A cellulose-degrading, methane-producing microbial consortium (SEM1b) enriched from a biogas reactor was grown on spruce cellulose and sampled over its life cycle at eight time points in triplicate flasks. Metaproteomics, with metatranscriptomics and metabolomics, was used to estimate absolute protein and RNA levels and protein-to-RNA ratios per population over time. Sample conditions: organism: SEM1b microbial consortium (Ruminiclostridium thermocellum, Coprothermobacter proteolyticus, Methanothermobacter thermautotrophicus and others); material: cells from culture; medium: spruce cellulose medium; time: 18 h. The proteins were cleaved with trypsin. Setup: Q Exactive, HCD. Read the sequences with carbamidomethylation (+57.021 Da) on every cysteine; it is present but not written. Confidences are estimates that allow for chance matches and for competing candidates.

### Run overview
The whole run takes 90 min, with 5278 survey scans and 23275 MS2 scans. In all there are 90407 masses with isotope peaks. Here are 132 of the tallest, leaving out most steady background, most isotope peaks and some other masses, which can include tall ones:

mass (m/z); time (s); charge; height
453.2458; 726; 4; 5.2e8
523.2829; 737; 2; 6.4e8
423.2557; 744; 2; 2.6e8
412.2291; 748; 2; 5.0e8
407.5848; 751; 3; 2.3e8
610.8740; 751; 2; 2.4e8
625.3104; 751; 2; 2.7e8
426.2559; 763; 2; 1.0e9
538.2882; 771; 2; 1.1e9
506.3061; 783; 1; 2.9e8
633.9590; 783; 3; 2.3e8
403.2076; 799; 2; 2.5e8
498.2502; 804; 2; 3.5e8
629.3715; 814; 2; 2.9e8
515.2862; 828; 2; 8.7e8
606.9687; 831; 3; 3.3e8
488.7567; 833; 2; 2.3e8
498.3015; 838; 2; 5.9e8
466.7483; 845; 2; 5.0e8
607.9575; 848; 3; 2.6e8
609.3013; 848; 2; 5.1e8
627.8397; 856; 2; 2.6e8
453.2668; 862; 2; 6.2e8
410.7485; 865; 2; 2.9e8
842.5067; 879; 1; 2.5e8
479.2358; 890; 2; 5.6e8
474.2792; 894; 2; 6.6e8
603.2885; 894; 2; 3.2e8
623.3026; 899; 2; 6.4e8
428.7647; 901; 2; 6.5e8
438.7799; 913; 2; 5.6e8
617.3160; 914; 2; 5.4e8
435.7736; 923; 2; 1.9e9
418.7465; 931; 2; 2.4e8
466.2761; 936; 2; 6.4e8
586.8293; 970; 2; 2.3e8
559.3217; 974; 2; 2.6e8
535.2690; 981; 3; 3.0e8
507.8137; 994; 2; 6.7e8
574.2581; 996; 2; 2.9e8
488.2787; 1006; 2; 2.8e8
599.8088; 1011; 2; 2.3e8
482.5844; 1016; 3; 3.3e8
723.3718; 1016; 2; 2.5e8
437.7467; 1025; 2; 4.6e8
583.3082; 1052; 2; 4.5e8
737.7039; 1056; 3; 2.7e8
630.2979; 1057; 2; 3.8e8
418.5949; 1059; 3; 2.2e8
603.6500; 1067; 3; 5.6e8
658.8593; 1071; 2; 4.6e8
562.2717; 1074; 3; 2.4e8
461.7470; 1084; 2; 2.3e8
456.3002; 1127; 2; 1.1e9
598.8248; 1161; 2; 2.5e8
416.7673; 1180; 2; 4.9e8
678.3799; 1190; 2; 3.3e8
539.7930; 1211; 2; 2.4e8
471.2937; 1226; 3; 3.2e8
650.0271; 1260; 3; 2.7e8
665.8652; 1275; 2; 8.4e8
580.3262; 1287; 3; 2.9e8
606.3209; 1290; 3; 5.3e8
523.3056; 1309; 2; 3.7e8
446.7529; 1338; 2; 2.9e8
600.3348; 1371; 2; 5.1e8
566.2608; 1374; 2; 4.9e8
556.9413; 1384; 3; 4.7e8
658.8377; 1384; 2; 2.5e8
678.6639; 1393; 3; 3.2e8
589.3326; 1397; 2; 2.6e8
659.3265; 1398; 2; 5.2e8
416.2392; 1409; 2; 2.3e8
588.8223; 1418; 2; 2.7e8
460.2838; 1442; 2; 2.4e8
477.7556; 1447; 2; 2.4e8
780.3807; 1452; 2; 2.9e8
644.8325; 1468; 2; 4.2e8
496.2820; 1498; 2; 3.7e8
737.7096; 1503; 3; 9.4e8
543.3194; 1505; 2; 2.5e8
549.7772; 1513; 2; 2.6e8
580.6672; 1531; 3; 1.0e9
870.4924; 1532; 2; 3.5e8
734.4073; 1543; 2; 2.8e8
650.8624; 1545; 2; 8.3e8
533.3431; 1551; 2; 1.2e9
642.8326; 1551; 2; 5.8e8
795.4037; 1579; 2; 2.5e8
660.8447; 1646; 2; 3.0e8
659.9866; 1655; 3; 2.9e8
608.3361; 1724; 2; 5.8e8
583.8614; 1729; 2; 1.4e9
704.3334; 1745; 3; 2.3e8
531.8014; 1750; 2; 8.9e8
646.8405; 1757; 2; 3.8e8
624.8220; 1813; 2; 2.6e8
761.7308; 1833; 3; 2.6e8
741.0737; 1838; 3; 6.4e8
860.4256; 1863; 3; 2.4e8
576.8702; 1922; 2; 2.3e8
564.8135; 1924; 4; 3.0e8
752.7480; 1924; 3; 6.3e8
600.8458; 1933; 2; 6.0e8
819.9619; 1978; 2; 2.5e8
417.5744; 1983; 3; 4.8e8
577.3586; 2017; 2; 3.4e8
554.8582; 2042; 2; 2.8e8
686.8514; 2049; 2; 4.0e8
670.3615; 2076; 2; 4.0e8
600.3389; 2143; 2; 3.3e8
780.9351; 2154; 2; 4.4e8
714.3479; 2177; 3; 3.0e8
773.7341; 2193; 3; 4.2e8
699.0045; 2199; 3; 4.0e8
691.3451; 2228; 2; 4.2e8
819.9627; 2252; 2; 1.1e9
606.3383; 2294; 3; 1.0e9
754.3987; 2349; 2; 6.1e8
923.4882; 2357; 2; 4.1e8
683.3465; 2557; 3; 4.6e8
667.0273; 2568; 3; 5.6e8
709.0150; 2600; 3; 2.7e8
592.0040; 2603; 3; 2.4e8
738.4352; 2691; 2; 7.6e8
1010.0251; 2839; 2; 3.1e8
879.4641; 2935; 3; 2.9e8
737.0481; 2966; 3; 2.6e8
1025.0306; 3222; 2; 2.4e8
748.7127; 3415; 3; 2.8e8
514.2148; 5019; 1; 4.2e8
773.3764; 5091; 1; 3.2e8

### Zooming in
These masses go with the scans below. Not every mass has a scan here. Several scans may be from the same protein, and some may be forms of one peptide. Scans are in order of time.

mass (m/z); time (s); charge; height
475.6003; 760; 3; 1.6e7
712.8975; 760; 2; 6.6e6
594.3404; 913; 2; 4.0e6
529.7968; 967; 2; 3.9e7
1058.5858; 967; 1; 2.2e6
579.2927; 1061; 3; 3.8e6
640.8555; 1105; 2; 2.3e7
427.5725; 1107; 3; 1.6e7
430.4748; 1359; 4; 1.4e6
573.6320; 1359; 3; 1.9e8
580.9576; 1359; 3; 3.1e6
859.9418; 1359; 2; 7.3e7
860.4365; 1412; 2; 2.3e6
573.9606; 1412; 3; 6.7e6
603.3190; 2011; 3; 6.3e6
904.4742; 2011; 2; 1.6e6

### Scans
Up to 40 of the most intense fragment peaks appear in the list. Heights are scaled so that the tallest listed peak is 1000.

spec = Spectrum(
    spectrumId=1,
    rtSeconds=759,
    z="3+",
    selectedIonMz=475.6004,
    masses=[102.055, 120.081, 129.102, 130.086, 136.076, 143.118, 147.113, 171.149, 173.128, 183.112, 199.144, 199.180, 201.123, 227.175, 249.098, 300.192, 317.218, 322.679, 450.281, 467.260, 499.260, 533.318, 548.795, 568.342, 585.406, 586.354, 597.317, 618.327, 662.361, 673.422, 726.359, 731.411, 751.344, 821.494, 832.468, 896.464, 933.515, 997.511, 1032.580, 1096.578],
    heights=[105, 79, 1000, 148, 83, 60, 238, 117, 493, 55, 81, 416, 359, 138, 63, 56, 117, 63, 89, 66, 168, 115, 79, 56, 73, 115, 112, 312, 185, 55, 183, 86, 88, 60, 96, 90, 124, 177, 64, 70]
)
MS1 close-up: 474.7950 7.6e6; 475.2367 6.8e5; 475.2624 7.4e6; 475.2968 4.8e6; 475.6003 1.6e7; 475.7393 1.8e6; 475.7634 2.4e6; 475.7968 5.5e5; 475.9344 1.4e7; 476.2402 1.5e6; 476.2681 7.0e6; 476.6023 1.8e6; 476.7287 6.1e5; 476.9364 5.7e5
Assignments:
| m/z | ion |
|---|---|
| 147.113 | y1 +K |
| 450.281 | y3 +FR |
| 597.317 | y4 +M(+15.99) |
| 726.359 | y5 +E |
| 896.464 | y7 +GI |
| 997.511 | y8 +T |
| 499.260 | y8++ |
| 1096.578 | y9 +V |
| 548.795 | y9++ |
| 586.354 | b6 |
| 129.102 | y1-H2O |
| 130.086 | y1-NH3 |
| 533.318 | y4-CH4SO |
| 662.361 | y5-CH4SO |
| 832.468 | y7-CH4SO |
| 933.515 | y8-CH4SO |
| 467.260 | y8-CH4SO++ |
| 1032.580 | y9-CH4SO |
| 568.342 | b6-H2O |
| 300.192 | TVV internal |
| 102.055 | Imm-E |
| 120.081 | Imm-F |
Peptide call: KTVVTGIEM(+15.99)FRK
Reliability: 99%
Other contenders: none close

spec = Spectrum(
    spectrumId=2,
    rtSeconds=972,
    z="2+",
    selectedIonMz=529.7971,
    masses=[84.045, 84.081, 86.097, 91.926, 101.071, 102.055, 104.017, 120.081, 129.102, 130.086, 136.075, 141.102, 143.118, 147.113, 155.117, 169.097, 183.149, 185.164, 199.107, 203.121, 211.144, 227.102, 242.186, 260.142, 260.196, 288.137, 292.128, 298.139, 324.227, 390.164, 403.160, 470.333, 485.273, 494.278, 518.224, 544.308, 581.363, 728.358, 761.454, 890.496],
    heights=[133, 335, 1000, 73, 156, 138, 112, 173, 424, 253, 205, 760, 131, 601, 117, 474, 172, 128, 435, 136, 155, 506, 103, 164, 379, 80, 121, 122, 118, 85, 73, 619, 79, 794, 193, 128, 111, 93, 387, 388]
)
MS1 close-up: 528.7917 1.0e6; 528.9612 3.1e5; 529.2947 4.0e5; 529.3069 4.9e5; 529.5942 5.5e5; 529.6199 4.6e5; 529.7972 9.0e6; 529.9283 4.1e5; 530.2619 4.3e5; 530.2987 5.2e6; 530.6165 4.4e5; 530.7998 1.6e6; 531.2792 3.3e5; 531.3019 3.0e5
Assignments:
| m/z | ion |
|---|---|
| 147.113 | y1 +K |
| 260.196 | y2 +L |
| 470.333 | y4 +PI |
| 761.454 | y6 +YQ |
| 890.496 | y7 +E |
| 494.278 | y8++ +P |
| 169.097 | b2 +AP |
| 298.139 | b3 +E |
| 129.102 | y1-H2O |
| 130.086 | y1-NH3 |
| 242.186 | y2-H2O |
| 581.363 | y5-NH3 |
| 485.273 | y8-H2O++ |
| 141.102 | a2 |
| 183.149 | PI-CO internal |
| 199.107 | PE-CO internal |
| 211.144 | PI internal |
| 227.102 | PE internal |
| 292.128 | YQ internal |
| 324.227 | PIL internal |
| 390.164 | PEY internal |
| 518.224 | PEYQ internal |
| 728.358 | PEYQPI internal |
| 84.045 | Imm-E-H2O |
| 84.081 | Imm-K-NH3 |
| 86.097 | Imm-L/I |
| 101.071 | Imm-Q |
| 102.055 | Imm-E |
| 136.075 | Imm-Y |
Peptide call: APEYQPILK
Reliability: 99%
Other contenders: none close

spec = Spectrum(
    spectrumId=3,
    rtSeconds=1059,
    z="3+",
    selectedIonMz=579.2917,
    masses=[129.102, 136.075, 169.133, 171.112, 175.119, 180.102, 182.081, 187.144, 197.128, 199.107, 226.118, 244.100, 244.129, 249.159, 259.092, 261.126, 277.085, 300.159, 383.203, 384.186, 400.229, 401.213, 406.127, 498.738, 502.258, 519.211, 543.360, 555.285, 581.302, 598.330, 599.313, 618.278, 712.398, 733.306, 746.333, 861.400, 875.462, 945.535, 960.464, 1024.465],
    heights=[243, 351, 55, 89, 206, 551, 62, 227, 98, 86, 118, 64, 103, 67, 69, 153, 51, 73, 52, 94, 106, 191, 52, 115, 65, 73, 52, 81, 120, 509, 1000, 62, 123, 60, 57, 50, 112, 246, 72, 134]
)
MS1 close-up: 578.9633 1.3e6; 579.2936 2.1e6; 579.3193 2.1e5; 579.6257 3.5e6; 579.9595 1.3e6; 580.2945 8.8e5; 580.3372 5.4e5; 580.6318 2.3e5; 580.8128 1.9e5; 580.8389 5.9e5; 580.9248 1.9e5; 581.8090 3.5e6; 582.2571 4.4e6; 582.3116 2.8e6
Assignments:
| m/z | ion |
|---|---|
| 175.119 | y1 +R |
| 401.213 | y3 +PQ(+0.98) |
| 502.258 | y4 +T |
| 599.313 | y5 +P |
| 300.159 | y5++ |
| 712.398 | y6 +I |
| 875.462 | y7 +Y |
| 261.126 | b2 +LM(+15.99) |
| 519.211 | b4 +EE |
| 618.278 | b5 +V |
| 733.306 | b6 +D |
| 861.400 | b7 +K |
| 1024.465 | b8 +Y |
| 383.203 | y3-H2O |
| 384.186 | y3-NH3 |
| 581.302 | y5-H2O |
| 197.128 | b2-CH4SO |
| 960.464 | b8-CH4SO |
| 171.112 | PT-CO internal |
| 199.107 | PT internal |
| 244.129 | DK internal |
| 259.092 | EE internal |
| 277.085 | M(+15.99)E internal |
| 406.127 | M(+15.99)EE internal |
| 136.075 | Imm-Y |
Peptide call: LM(+15.99)EEVDKYIPTPQ(+0.98)R
Reliability: 95%
Other contenders: none close

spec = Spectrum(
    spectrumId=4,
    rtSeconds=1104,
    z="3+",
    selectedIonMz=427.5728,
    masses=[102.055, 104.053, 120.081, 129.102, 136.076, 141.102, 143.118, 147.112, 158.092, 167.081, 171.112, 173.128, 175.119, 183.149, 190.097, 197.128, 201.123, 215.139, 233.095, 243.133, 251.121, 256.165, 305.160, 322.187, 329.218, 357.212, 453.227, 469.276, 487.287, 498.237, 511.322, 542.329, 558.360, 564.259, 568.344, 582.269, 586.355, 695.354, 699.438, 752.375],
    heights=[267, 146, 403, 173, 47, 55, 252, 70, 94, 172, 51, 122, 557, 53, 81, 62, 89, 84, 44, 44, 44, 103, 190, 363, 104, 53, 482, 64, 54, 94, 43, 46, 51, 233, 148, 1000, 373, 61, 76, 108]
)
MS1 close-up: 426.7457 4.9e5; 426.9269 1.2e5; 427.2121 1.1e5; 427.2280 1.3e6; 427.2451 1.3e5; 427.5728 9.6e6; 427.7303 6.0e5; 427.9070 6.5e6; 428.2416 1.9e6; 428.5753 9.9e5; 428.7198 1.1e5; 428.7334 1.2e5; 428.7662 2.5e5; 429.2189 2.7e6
Compared with scan 1, the neutral mass is about 144.08 Da lighter. The peaks in common include scan 1's b6. Moved by the same mass: scan 1's y4 to 453.227 (y3 here), y5 to 582.269 (y4 here), y7 to 752.375 (y6 here).
Assignments:
| m/z | ion |
|---|---|
| 175.119 | y1 +R |
| 322.187 | y2 +F |
| 453.227 | y3 +M |
| 582.269 | y4 +E |
| 695.354 | y5 +I |
| 752.375 | y6 +G |
| 329.218 | b3 +KTV |
| 586.355 | b6 +VTG |
| 699.438 | b7 +I |
| 158.092 | y1-NH3 |
| 305.160 | y2-NH3 |
| 564.259 | y4-H2O |
| 511.322 | b5-H2O |
| 256.165 | b5-H2O++ |
| 568.344 | b6-H2O |
| 558.360 | a6 |
| 143.118 | GI-CO internal |
| 171.112 | GI internal |
| 173.128 | TV-CO internal |
| 201.123 | TV internal |
| 215.139 | IE-CO internal |
| 243.133 | IE internal |
| 357.212 | VVTG internal |
| 102.055 | Imm-E |
| 104.053 | Imm-M |
| 120.081 | Imm-F |
Peptide call: KTVVTGIEMFR
Reliability: 99%
Other contenders: none close

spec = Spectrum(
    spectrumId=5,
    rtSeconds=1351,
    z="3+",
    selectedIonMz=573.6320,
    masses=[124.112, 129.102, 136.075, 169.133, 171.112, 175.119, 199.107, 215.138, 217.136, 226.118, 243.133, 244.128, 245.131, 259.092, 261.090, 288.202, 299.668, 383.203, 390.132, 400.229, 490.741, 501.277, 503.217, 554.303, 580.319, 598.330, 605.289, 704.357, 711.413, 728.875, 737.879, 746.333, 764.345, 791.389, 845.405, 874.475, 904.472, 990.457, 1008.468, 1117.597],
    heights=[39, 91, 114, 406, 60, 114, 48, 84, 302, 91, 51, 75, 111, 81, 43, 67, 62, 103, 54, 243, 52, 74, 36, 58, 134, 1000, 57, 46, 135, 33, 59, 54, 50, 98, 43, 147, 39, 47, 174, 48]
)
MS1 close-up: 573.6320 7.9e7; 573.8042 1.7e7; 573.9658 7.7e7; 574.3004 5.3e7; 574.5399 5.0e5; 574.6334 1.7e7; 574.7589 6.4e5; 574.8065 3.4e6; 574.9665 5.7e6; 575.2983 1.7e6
Assignments:
| m/z | ion |
|---|---|
| 175.119 | y1 +R |
| 400.229 | y3 +PQ |
| 501.277 | y4 +T |
| 598.330 | y5 +P |
| 299.668 | y5++ |
| 711.413 | y6 +I |
| 874.475 | y7 +Y |
| 1117.597 | y9 +DK |
| 737.879 | y12++ +EEV |
| 245.131 | b2 +LM |
| 503.217 | b4 +EE |
| 845.405 | b7 +VDK |
| 1008.468 | b8 +Y |
| 383.203 | y3-NH3 |
| 580.319 | y5-H2O |
| 728.875 | y12-H2O++ |
| 990.457 | b8-H2O |
| 217.136 | a2 |
| 171.112 | PT-CO internal |
| 199.107 | PT internal |
| 226.118 | PQ internal |
| 244.128 | DK internal |
| 259.092 | EE internal |
| 261.090 | ME internal |
| 390.132 | MEE internal |
| 136.075 | Imm-Y |
Peptide call: LMEEVDKYIPTPQR
Reliability: 99%
Other contenders: none close

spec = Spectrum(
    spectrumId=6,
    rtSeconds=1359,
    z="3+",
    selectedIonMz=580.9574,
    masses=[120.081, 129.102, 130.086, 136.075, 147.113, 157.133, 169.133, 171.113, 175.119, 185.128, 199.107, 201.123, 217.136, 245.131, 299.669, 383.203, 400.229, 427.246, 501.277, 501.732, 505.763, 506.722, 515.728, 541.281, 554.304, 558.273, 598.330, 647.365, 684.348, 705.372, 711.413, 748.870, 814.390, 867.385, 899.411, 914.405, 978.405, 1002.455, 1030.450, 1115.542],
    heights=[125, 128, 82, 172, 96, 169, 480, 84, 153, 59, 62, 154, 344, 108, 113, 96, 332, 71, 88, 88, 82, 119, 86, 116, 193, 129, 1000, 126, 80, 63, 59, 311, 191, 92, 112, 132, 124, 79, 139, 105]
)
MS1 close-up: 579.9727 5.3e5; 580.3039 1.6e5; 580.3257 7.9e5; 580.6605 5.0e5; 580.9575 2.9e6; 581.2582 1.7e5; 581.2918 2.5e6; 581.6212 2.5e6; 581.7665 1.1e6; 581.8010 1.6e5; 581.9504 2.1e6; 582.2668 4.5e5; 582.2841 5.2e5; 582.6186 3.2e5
Relative to scan 5, the neutral mass is about 21.98 Da heavier. Shared peaks include that scan's b2, y1, y3, y4, y5, y5++ and y6. Shifted by that mass, divided by the ion's charge: that scan's b7 to 867.385, b8 to 1030.450, y12++ to 748.870.
Assignments:
| m/z | ion |
|---|---|
| 175.119 | y1 +R |
| 400.229 | y3 +PQ |
| 501.277 | y4 +T |
| 598.330 | y5 +P |
| 299.669 | y5++ |
| 711.413 | y6 +I |
| 684.348 | y11++ |
| 748.870 | y12++ +E |
| 814.390 | y13++ +M |
| 245.131 | b2 +LM |
| 867.385 | b7 |
| 1030.450 | b8 +Y |
| 515.728 | b8++ |
| 383.203 | y3-NH3 |
| 506.722 | b8-H2O++ |
| 217.136 | a2 |
| 1002.455 | a8 |
| 171.113 | PT-CO internal |
| 199.107 | PT internal |
| 136.075 | Imm-Y |
Peptide call: LMEEVDKYIPTPQR with a sodium ion in place of a proton (+21.982 Da) (unlocalised)
Reliability: 90%
Other contenders: none close

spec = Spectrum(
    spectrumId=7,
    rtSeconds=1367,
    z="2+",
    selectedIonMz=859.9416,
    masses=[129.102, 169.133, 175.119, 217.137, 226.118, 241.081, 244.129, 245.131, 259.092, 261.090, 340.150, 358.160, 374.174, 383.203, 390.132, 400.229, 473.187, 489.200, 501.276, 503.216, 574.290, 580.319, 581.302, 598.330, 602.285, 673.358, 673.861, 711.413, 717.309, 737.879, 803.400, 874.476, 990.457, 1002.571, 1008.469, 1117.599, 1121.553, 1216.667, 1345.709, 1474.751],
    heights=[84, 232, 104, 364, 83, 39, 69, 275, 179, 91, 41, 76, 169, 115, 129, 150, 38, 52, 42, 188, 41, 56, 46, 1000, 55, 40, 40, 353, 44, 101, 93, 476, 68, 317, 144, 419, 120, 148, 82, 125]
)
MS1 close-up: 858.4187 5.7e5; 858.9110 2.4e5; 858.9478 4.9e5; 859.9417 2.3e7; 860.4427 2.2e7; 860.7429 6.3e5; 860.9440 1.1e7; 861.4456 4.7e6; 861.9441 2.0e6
Same neutral mass as scan 5, in a different charge state and at about the same time. Shared peaks include scan 5's y1, y3, y4, y5, y6, y7, y9 and y12++.
Assignments:
| m/z | ion |
|---|---|
| 175.119 | y1 +R |
| 400.229 | y3 +PQ |
| 501.276 | y4 +T |
| 598.330 | y5 +P |
| 711.413 | y6 +I |
| 874.476 | y7 +Y |
| 1002.571 | y8 +K |
| 1117.599 | y9 +D |
| 1216.667 | y10 +V |
| 1345.709 | y11 +E |
| 673.358 | y11++ |
| 1474.751 | y12 +E |
| 737.879 | y12++ |
| 803.400 | y13++ +M |
| 245.131 | b2 +LM |
| 374.174 | b3 +E |
| 503.216 | b4 +E |
| 602.285 | b5 +V |
| 717.309 | b6 +D |
| 1008.469 | b8 +KY |
| 1121.553 | b9 +I |
| 383.203 | y3-NH3 |
| 580.319 | y5-H2O |
| 581.302 | y5-NH3 |
| 990.457 | b8-H2O |
| 217.137 | a2 |
| 574.290 | a5 |
| 226.118 | PQ internal |
| 241.081 | EE-H2O internal |
| 244.129 | DK internal |
| 259.092 | EE internal |
| 261.090 | ME internal |
| 340.150 | EEV-H2O internal |
| 358.160 | EEV internal |
| 390.132 | MEE internal |
| 473.187 | EEVD internal |
| 489.200 | MEEV internal |
| 673.861 | y11++ isotope |
Peptide call: LMEEVDKYIPTPQR
Reliability: 99%
Other contenders: none close

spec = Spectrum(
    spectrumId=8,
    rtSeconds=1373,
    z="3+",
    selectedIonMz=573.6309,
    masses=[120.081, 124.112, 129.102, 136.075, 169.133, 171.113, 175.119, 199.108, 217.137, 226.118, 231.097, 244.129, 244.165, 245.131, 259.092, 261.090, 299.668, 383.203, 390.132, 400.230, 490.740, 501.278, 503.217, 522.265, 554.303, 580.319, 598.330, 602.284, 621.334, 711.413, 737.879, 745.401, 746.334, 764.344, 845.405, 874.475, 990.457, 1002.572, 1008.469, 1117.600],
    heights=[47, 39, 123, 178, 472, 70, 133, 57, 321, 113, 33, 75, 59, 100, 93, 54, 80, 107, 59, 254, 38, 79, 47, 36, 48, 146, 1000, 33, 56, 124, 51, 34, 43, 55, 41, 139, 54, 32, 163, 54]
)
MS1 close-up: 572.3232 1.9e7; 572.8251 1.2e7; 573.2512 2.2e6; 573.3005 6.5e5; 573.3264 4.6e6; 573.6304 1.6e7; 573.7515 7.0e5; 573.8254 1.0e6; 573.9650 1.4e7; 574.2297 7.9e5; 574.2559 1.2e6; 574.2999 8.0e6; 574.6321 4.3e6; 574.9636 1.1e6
Same neutral mass as scan 7, in a different charge state and at about the same time. Shared peaks include that scan's y3, y4, y5, y6, y7, y8, y9 and y12++.
Assignments:
| m/z | ion |
|---|---|
| 175.119 | y1 +R |
| 400.230 | y3 +PQ |
| 501.278 | y4 +T |
| 598.330 | y5 +P |
| 299.668 | y5++ |
| 711.413 | y6 +I |
| 874.475 | y7 +Y |
| 1002.572 | y8 +K |
| 1117.600 | y9 +D |
| 737.879 | y12++ +EEV |
| 245.131 | b2 +LM |
| 503.217 | b4 +EE |
| 602.284 | b5 +V |
| 845.405 | b7 +DK |
| 1008.469 | b8 +Y |
| 383.203 | y3-NH3 |
| 580.319 | y5-H2O |
| 990.457 | b8-H2O |
| 217.137 | a2 |
| 171.113 | PT-CO internal |
| 199.108 | PT internal |
| 226.118 | PQ internal |
| 231.097 | EE-CO internal |
| 244.129 | DK internal |
| 259.092 | EE internal |
| 261.090 | ME internal |
| 390.132 | MEE internal |
| 136.075 | Imm-Y |
Peptide call: LMEEVDKYIPTPQR
Reliability: 99%
Other contenders: none close

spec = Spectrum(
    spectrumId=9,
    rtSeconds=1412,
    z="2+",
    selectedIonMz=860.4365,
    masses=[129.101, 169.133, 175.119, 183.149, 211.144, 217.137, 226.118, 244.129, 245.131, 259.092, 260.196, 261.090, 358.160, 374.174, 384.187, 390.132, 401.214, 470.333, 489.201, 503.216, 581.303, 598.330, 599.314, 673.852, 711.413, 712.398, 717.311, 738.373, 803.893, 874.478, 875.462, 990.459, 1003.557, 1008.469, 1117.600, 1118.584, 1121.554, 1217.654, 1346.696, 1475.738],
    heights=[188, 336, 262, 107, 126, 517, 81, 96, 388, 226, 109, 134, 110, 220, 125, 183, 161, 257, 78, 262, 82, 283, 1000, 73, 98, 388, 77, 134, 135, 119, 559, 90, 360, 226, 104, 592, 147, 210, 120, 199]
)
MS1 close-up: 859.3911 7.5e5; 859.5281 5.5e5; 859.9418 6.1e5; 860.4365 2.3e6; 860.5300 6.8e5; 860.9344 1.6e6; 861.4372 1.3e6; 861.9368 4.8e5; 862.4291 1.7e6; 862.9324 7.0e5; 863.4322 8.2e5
Relative to scan 5, the neutral mass is about 0.98 Da heavier. The peaks in common include scan 5's b2, b4, b8 and y1. Shifted by that mass: that scan's y3 to 401.214, y5 to 599.314, y6 to 712.398, y7 to 875.462, y9 to 1118.584.
Assignments:
| m/z | ion |
|---|---|
| 175.119 | y1 +R |
| 401.214 | y3 +PQ(+0.98) |
| 599.314 | y5 +PT |
| 712.398 | y6 +I |
| 875.462 | y7 +Y |
| 1003.557 | y8 +K |
| 1118.584 | y9 +D |
| 1217.654 | y10 +V |
| 1346.696 | y11 +E |
| 673.852 | y11++ |
| 1475.738 | y12 +E |
| 738.373 | y12++ |
| 803.893 | y13++ +M |
| 245.131 | b2 +LM |
| 374.174 | b3 +E |
| 503.216 | b4 +E |
| 717.311 | b6 +VD |
| 1008.469 | b8 +KY |
| 1121.554 | b9 +I |
| 384.187 | y3-NH3 |
| 581.303 | y5-H2O |
| 990.459 | b8-H2O |
| 217.137 | a2 |
| 183.149 | IP-CO internal |
| 211.144 | IP internal |
| 244.129 | DK internal |
| 259.092 | EE internal |
| 261.090 | ME internal |
| 358.160 | EEV internal |
| 390.132 | MEE internal |
| 489.201 | MEEV internal |
Peptide call: LMEEVDKYIPTPQ(+0.98)R
Reliability: 95%
Other contenders: none close

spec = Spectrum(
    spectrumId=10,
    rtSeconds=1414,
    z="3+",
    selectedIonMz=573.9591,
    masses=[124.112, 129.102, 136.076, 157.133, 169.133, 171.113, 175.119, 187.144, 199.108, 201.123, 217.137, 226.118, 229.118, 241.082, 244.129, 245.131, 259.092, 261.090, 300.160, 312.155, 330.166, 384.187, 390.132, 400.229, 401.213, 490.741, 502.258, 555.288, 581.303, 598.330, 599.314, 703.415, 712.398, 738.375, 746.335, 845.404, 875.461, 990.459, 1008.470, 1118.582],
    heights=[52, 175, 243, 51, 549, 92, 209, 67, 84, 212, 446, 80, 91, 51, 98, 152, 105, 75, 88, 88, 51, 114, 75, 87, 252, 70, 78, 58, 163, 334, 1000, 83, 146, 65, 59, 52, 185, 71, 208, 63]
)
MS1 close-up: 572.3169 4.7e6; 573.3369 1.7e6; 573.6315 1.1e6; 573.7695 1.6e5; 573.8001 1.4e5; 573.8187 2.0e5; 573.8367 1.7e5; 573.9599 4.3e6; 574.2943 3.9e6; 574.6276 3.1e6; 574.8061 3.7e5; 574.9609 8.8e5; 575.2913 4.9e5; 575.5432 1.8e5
Same neutral mass as scan 9, at another charge and at about the same time. The peaks in common include scan 9's b8, y1, y3, y5, y6, y7, y9 and y12++.
Assignments:
| m/z | ion |
|---|---|
| 175.119 | y1 +R |
| 401.213 | y3 +PQ(+0.98) |
| 502.258 | y4 +T |
| 599.314 | y5 +P |
| 300.160 | y5++ |
| 712.398 | y6 +I |
| 875.461 | y7 +Y |
| 1118.582 | y9 +DK |
| 738.375 | y12++ +EEV |
| 245.131 | b2 +LM |
| 845.404 | b7 |
| 1008.470 | b8 +Y |
| 384.187 | y3-NH3 |
| 581.303 | y5-H2O |
| 990.459 | b8-H2O |
| 217.137 | a2 |
| 171.113 | PT-CO internal |
| 199.108 | PT internal |
| 201.123 | EV-CO internal |
| 229.118 | EV internal |
| 241.082 | EE-H2O internal |
| 244.129 | DK internal |
| 259.092 | EE internal |
| 261.090 | ME internal |
| 390.132 | MEE internal |
| 136.076 | Imm-Y |
Peptide call: LMEEVDKYIPTPQ(+0.98)R
Reliability: 95%
Other contenders: none close

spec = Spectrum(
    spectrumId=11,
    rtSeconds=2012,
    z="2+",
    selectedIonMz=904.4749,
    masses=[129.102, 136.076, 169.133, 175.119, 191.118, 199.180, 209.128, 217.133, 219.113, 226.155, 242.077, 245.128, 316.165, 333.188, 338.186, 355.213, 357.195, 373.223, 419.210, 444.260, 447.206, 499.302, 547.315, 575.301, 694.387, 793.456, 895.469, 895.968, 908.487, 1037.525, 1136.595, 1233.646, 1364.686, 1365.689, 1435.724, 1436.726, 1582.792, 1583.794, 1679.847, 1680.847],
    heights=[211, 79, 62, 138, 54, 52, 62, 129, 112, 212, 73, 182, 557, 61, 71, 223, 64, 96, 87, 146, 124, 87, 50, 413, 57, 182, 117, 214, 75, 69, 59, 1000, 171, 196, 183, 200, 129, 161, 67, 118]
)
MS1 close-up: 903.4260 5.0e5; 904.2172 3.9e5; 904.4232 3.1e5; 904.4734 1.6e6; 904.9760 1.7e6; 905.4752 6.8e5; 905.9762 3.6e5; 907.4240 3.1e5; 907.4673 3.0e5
Assignments:
| m/z | ion |
|---|---|
| 175.119 | y1 +R |
| 333.188 | y3 +TG |
| 547.315 | y5 +TI |
| 694.387 | y6 +F |
| 793.456 | y7 +V |
| 908.487 | y8 +D |
| 1037.525 | y9 +E |
| 1136.595 | y10 +V |
| 1233.646 | y11 +P |
| 1364.686 | y12 +M |
| 1435.724 | y13 +A |
| 1582.792 | y14 +F |
| 1679.847 | y15 +P |
| 226.155 | b2 +KP |
| 373.223 | b3 +F |
| 444.260 | b4 +A |
| 575.301 | b5 +M |
| 316.165 | y3-NH3 |
| 209.128 | b2-NH3 |
| 355.213 | b3-H2O |
| 895.469 | parent-H2O++ |
| 895.968 | parent-NH3++ |
| 191.118 | FA-CO internal |
| 217.133 | PF-CO internal |
| 219.113 | FA internal |
| 245.128 | PF internal |
| 447.206 | PFAM internal |
| 1365.689 | y12 isotope |
| 1436.726 | y13 isotope |
| 1583.794 | y14 isotope |
| 1680.847 | y15 isotope |
Peptide call: KPFAMPVEDVFTITGR
Reliability: 99%
Other contenders: none close

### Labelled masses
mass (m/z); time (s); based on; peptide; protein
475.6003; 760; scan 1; KTVVTGIEM(+15.99)FRK; tuf
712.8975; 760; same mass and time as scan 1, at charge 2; KTVVTGIEM(+15.99)FRK; tuf
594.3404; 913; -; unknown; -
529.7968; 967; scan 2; APEYQPILK; tuf
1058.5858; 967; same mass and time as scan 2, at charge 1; APEYQPILK; tuf
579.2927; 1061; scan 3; LM(+15.99)EEVDKYIPTPQ(+0.98)R; tuf
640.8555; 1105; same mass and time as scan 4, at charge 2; KTVVTGIEMFR; tuf
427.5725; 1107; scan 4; KTVVTGIEMFR; tuf
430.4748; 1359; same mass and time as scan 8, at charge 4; LMEEVDKYIPTPQR; tuf
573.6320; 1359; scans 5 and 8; LMEEVDKYIPTPQR; tuf
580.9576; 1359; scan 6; LMEEVDKYIPTPQR with a sodium ion in place of a proton (+21.982 Da); the site is not settled; tuf
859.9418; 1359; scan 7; LMEEVDKYIPTPQR; tuf
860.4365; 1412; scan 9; LMEEVDKYIPTPQ(+0.98)R; tuf
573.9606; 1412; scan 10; LMEEVDKYIPTPQ(+0.98)R; tuf
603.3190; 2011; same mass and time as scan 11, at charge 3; KPFAMPVEDVFTITGR; tuf
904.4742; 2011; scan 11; KPFAMPVEDVFTITGR; tuf

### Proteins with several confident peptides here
- Scans 1, 2, 3, 4, 5, 6, 7, 8, 9, 10 and 11: 5 peptides of Elongation factor Tu (tuf, A3DJ00, Acetivibrio thermocellus). These scans cover residues 188-210, 214-229 and 259-270 of its 400 residues.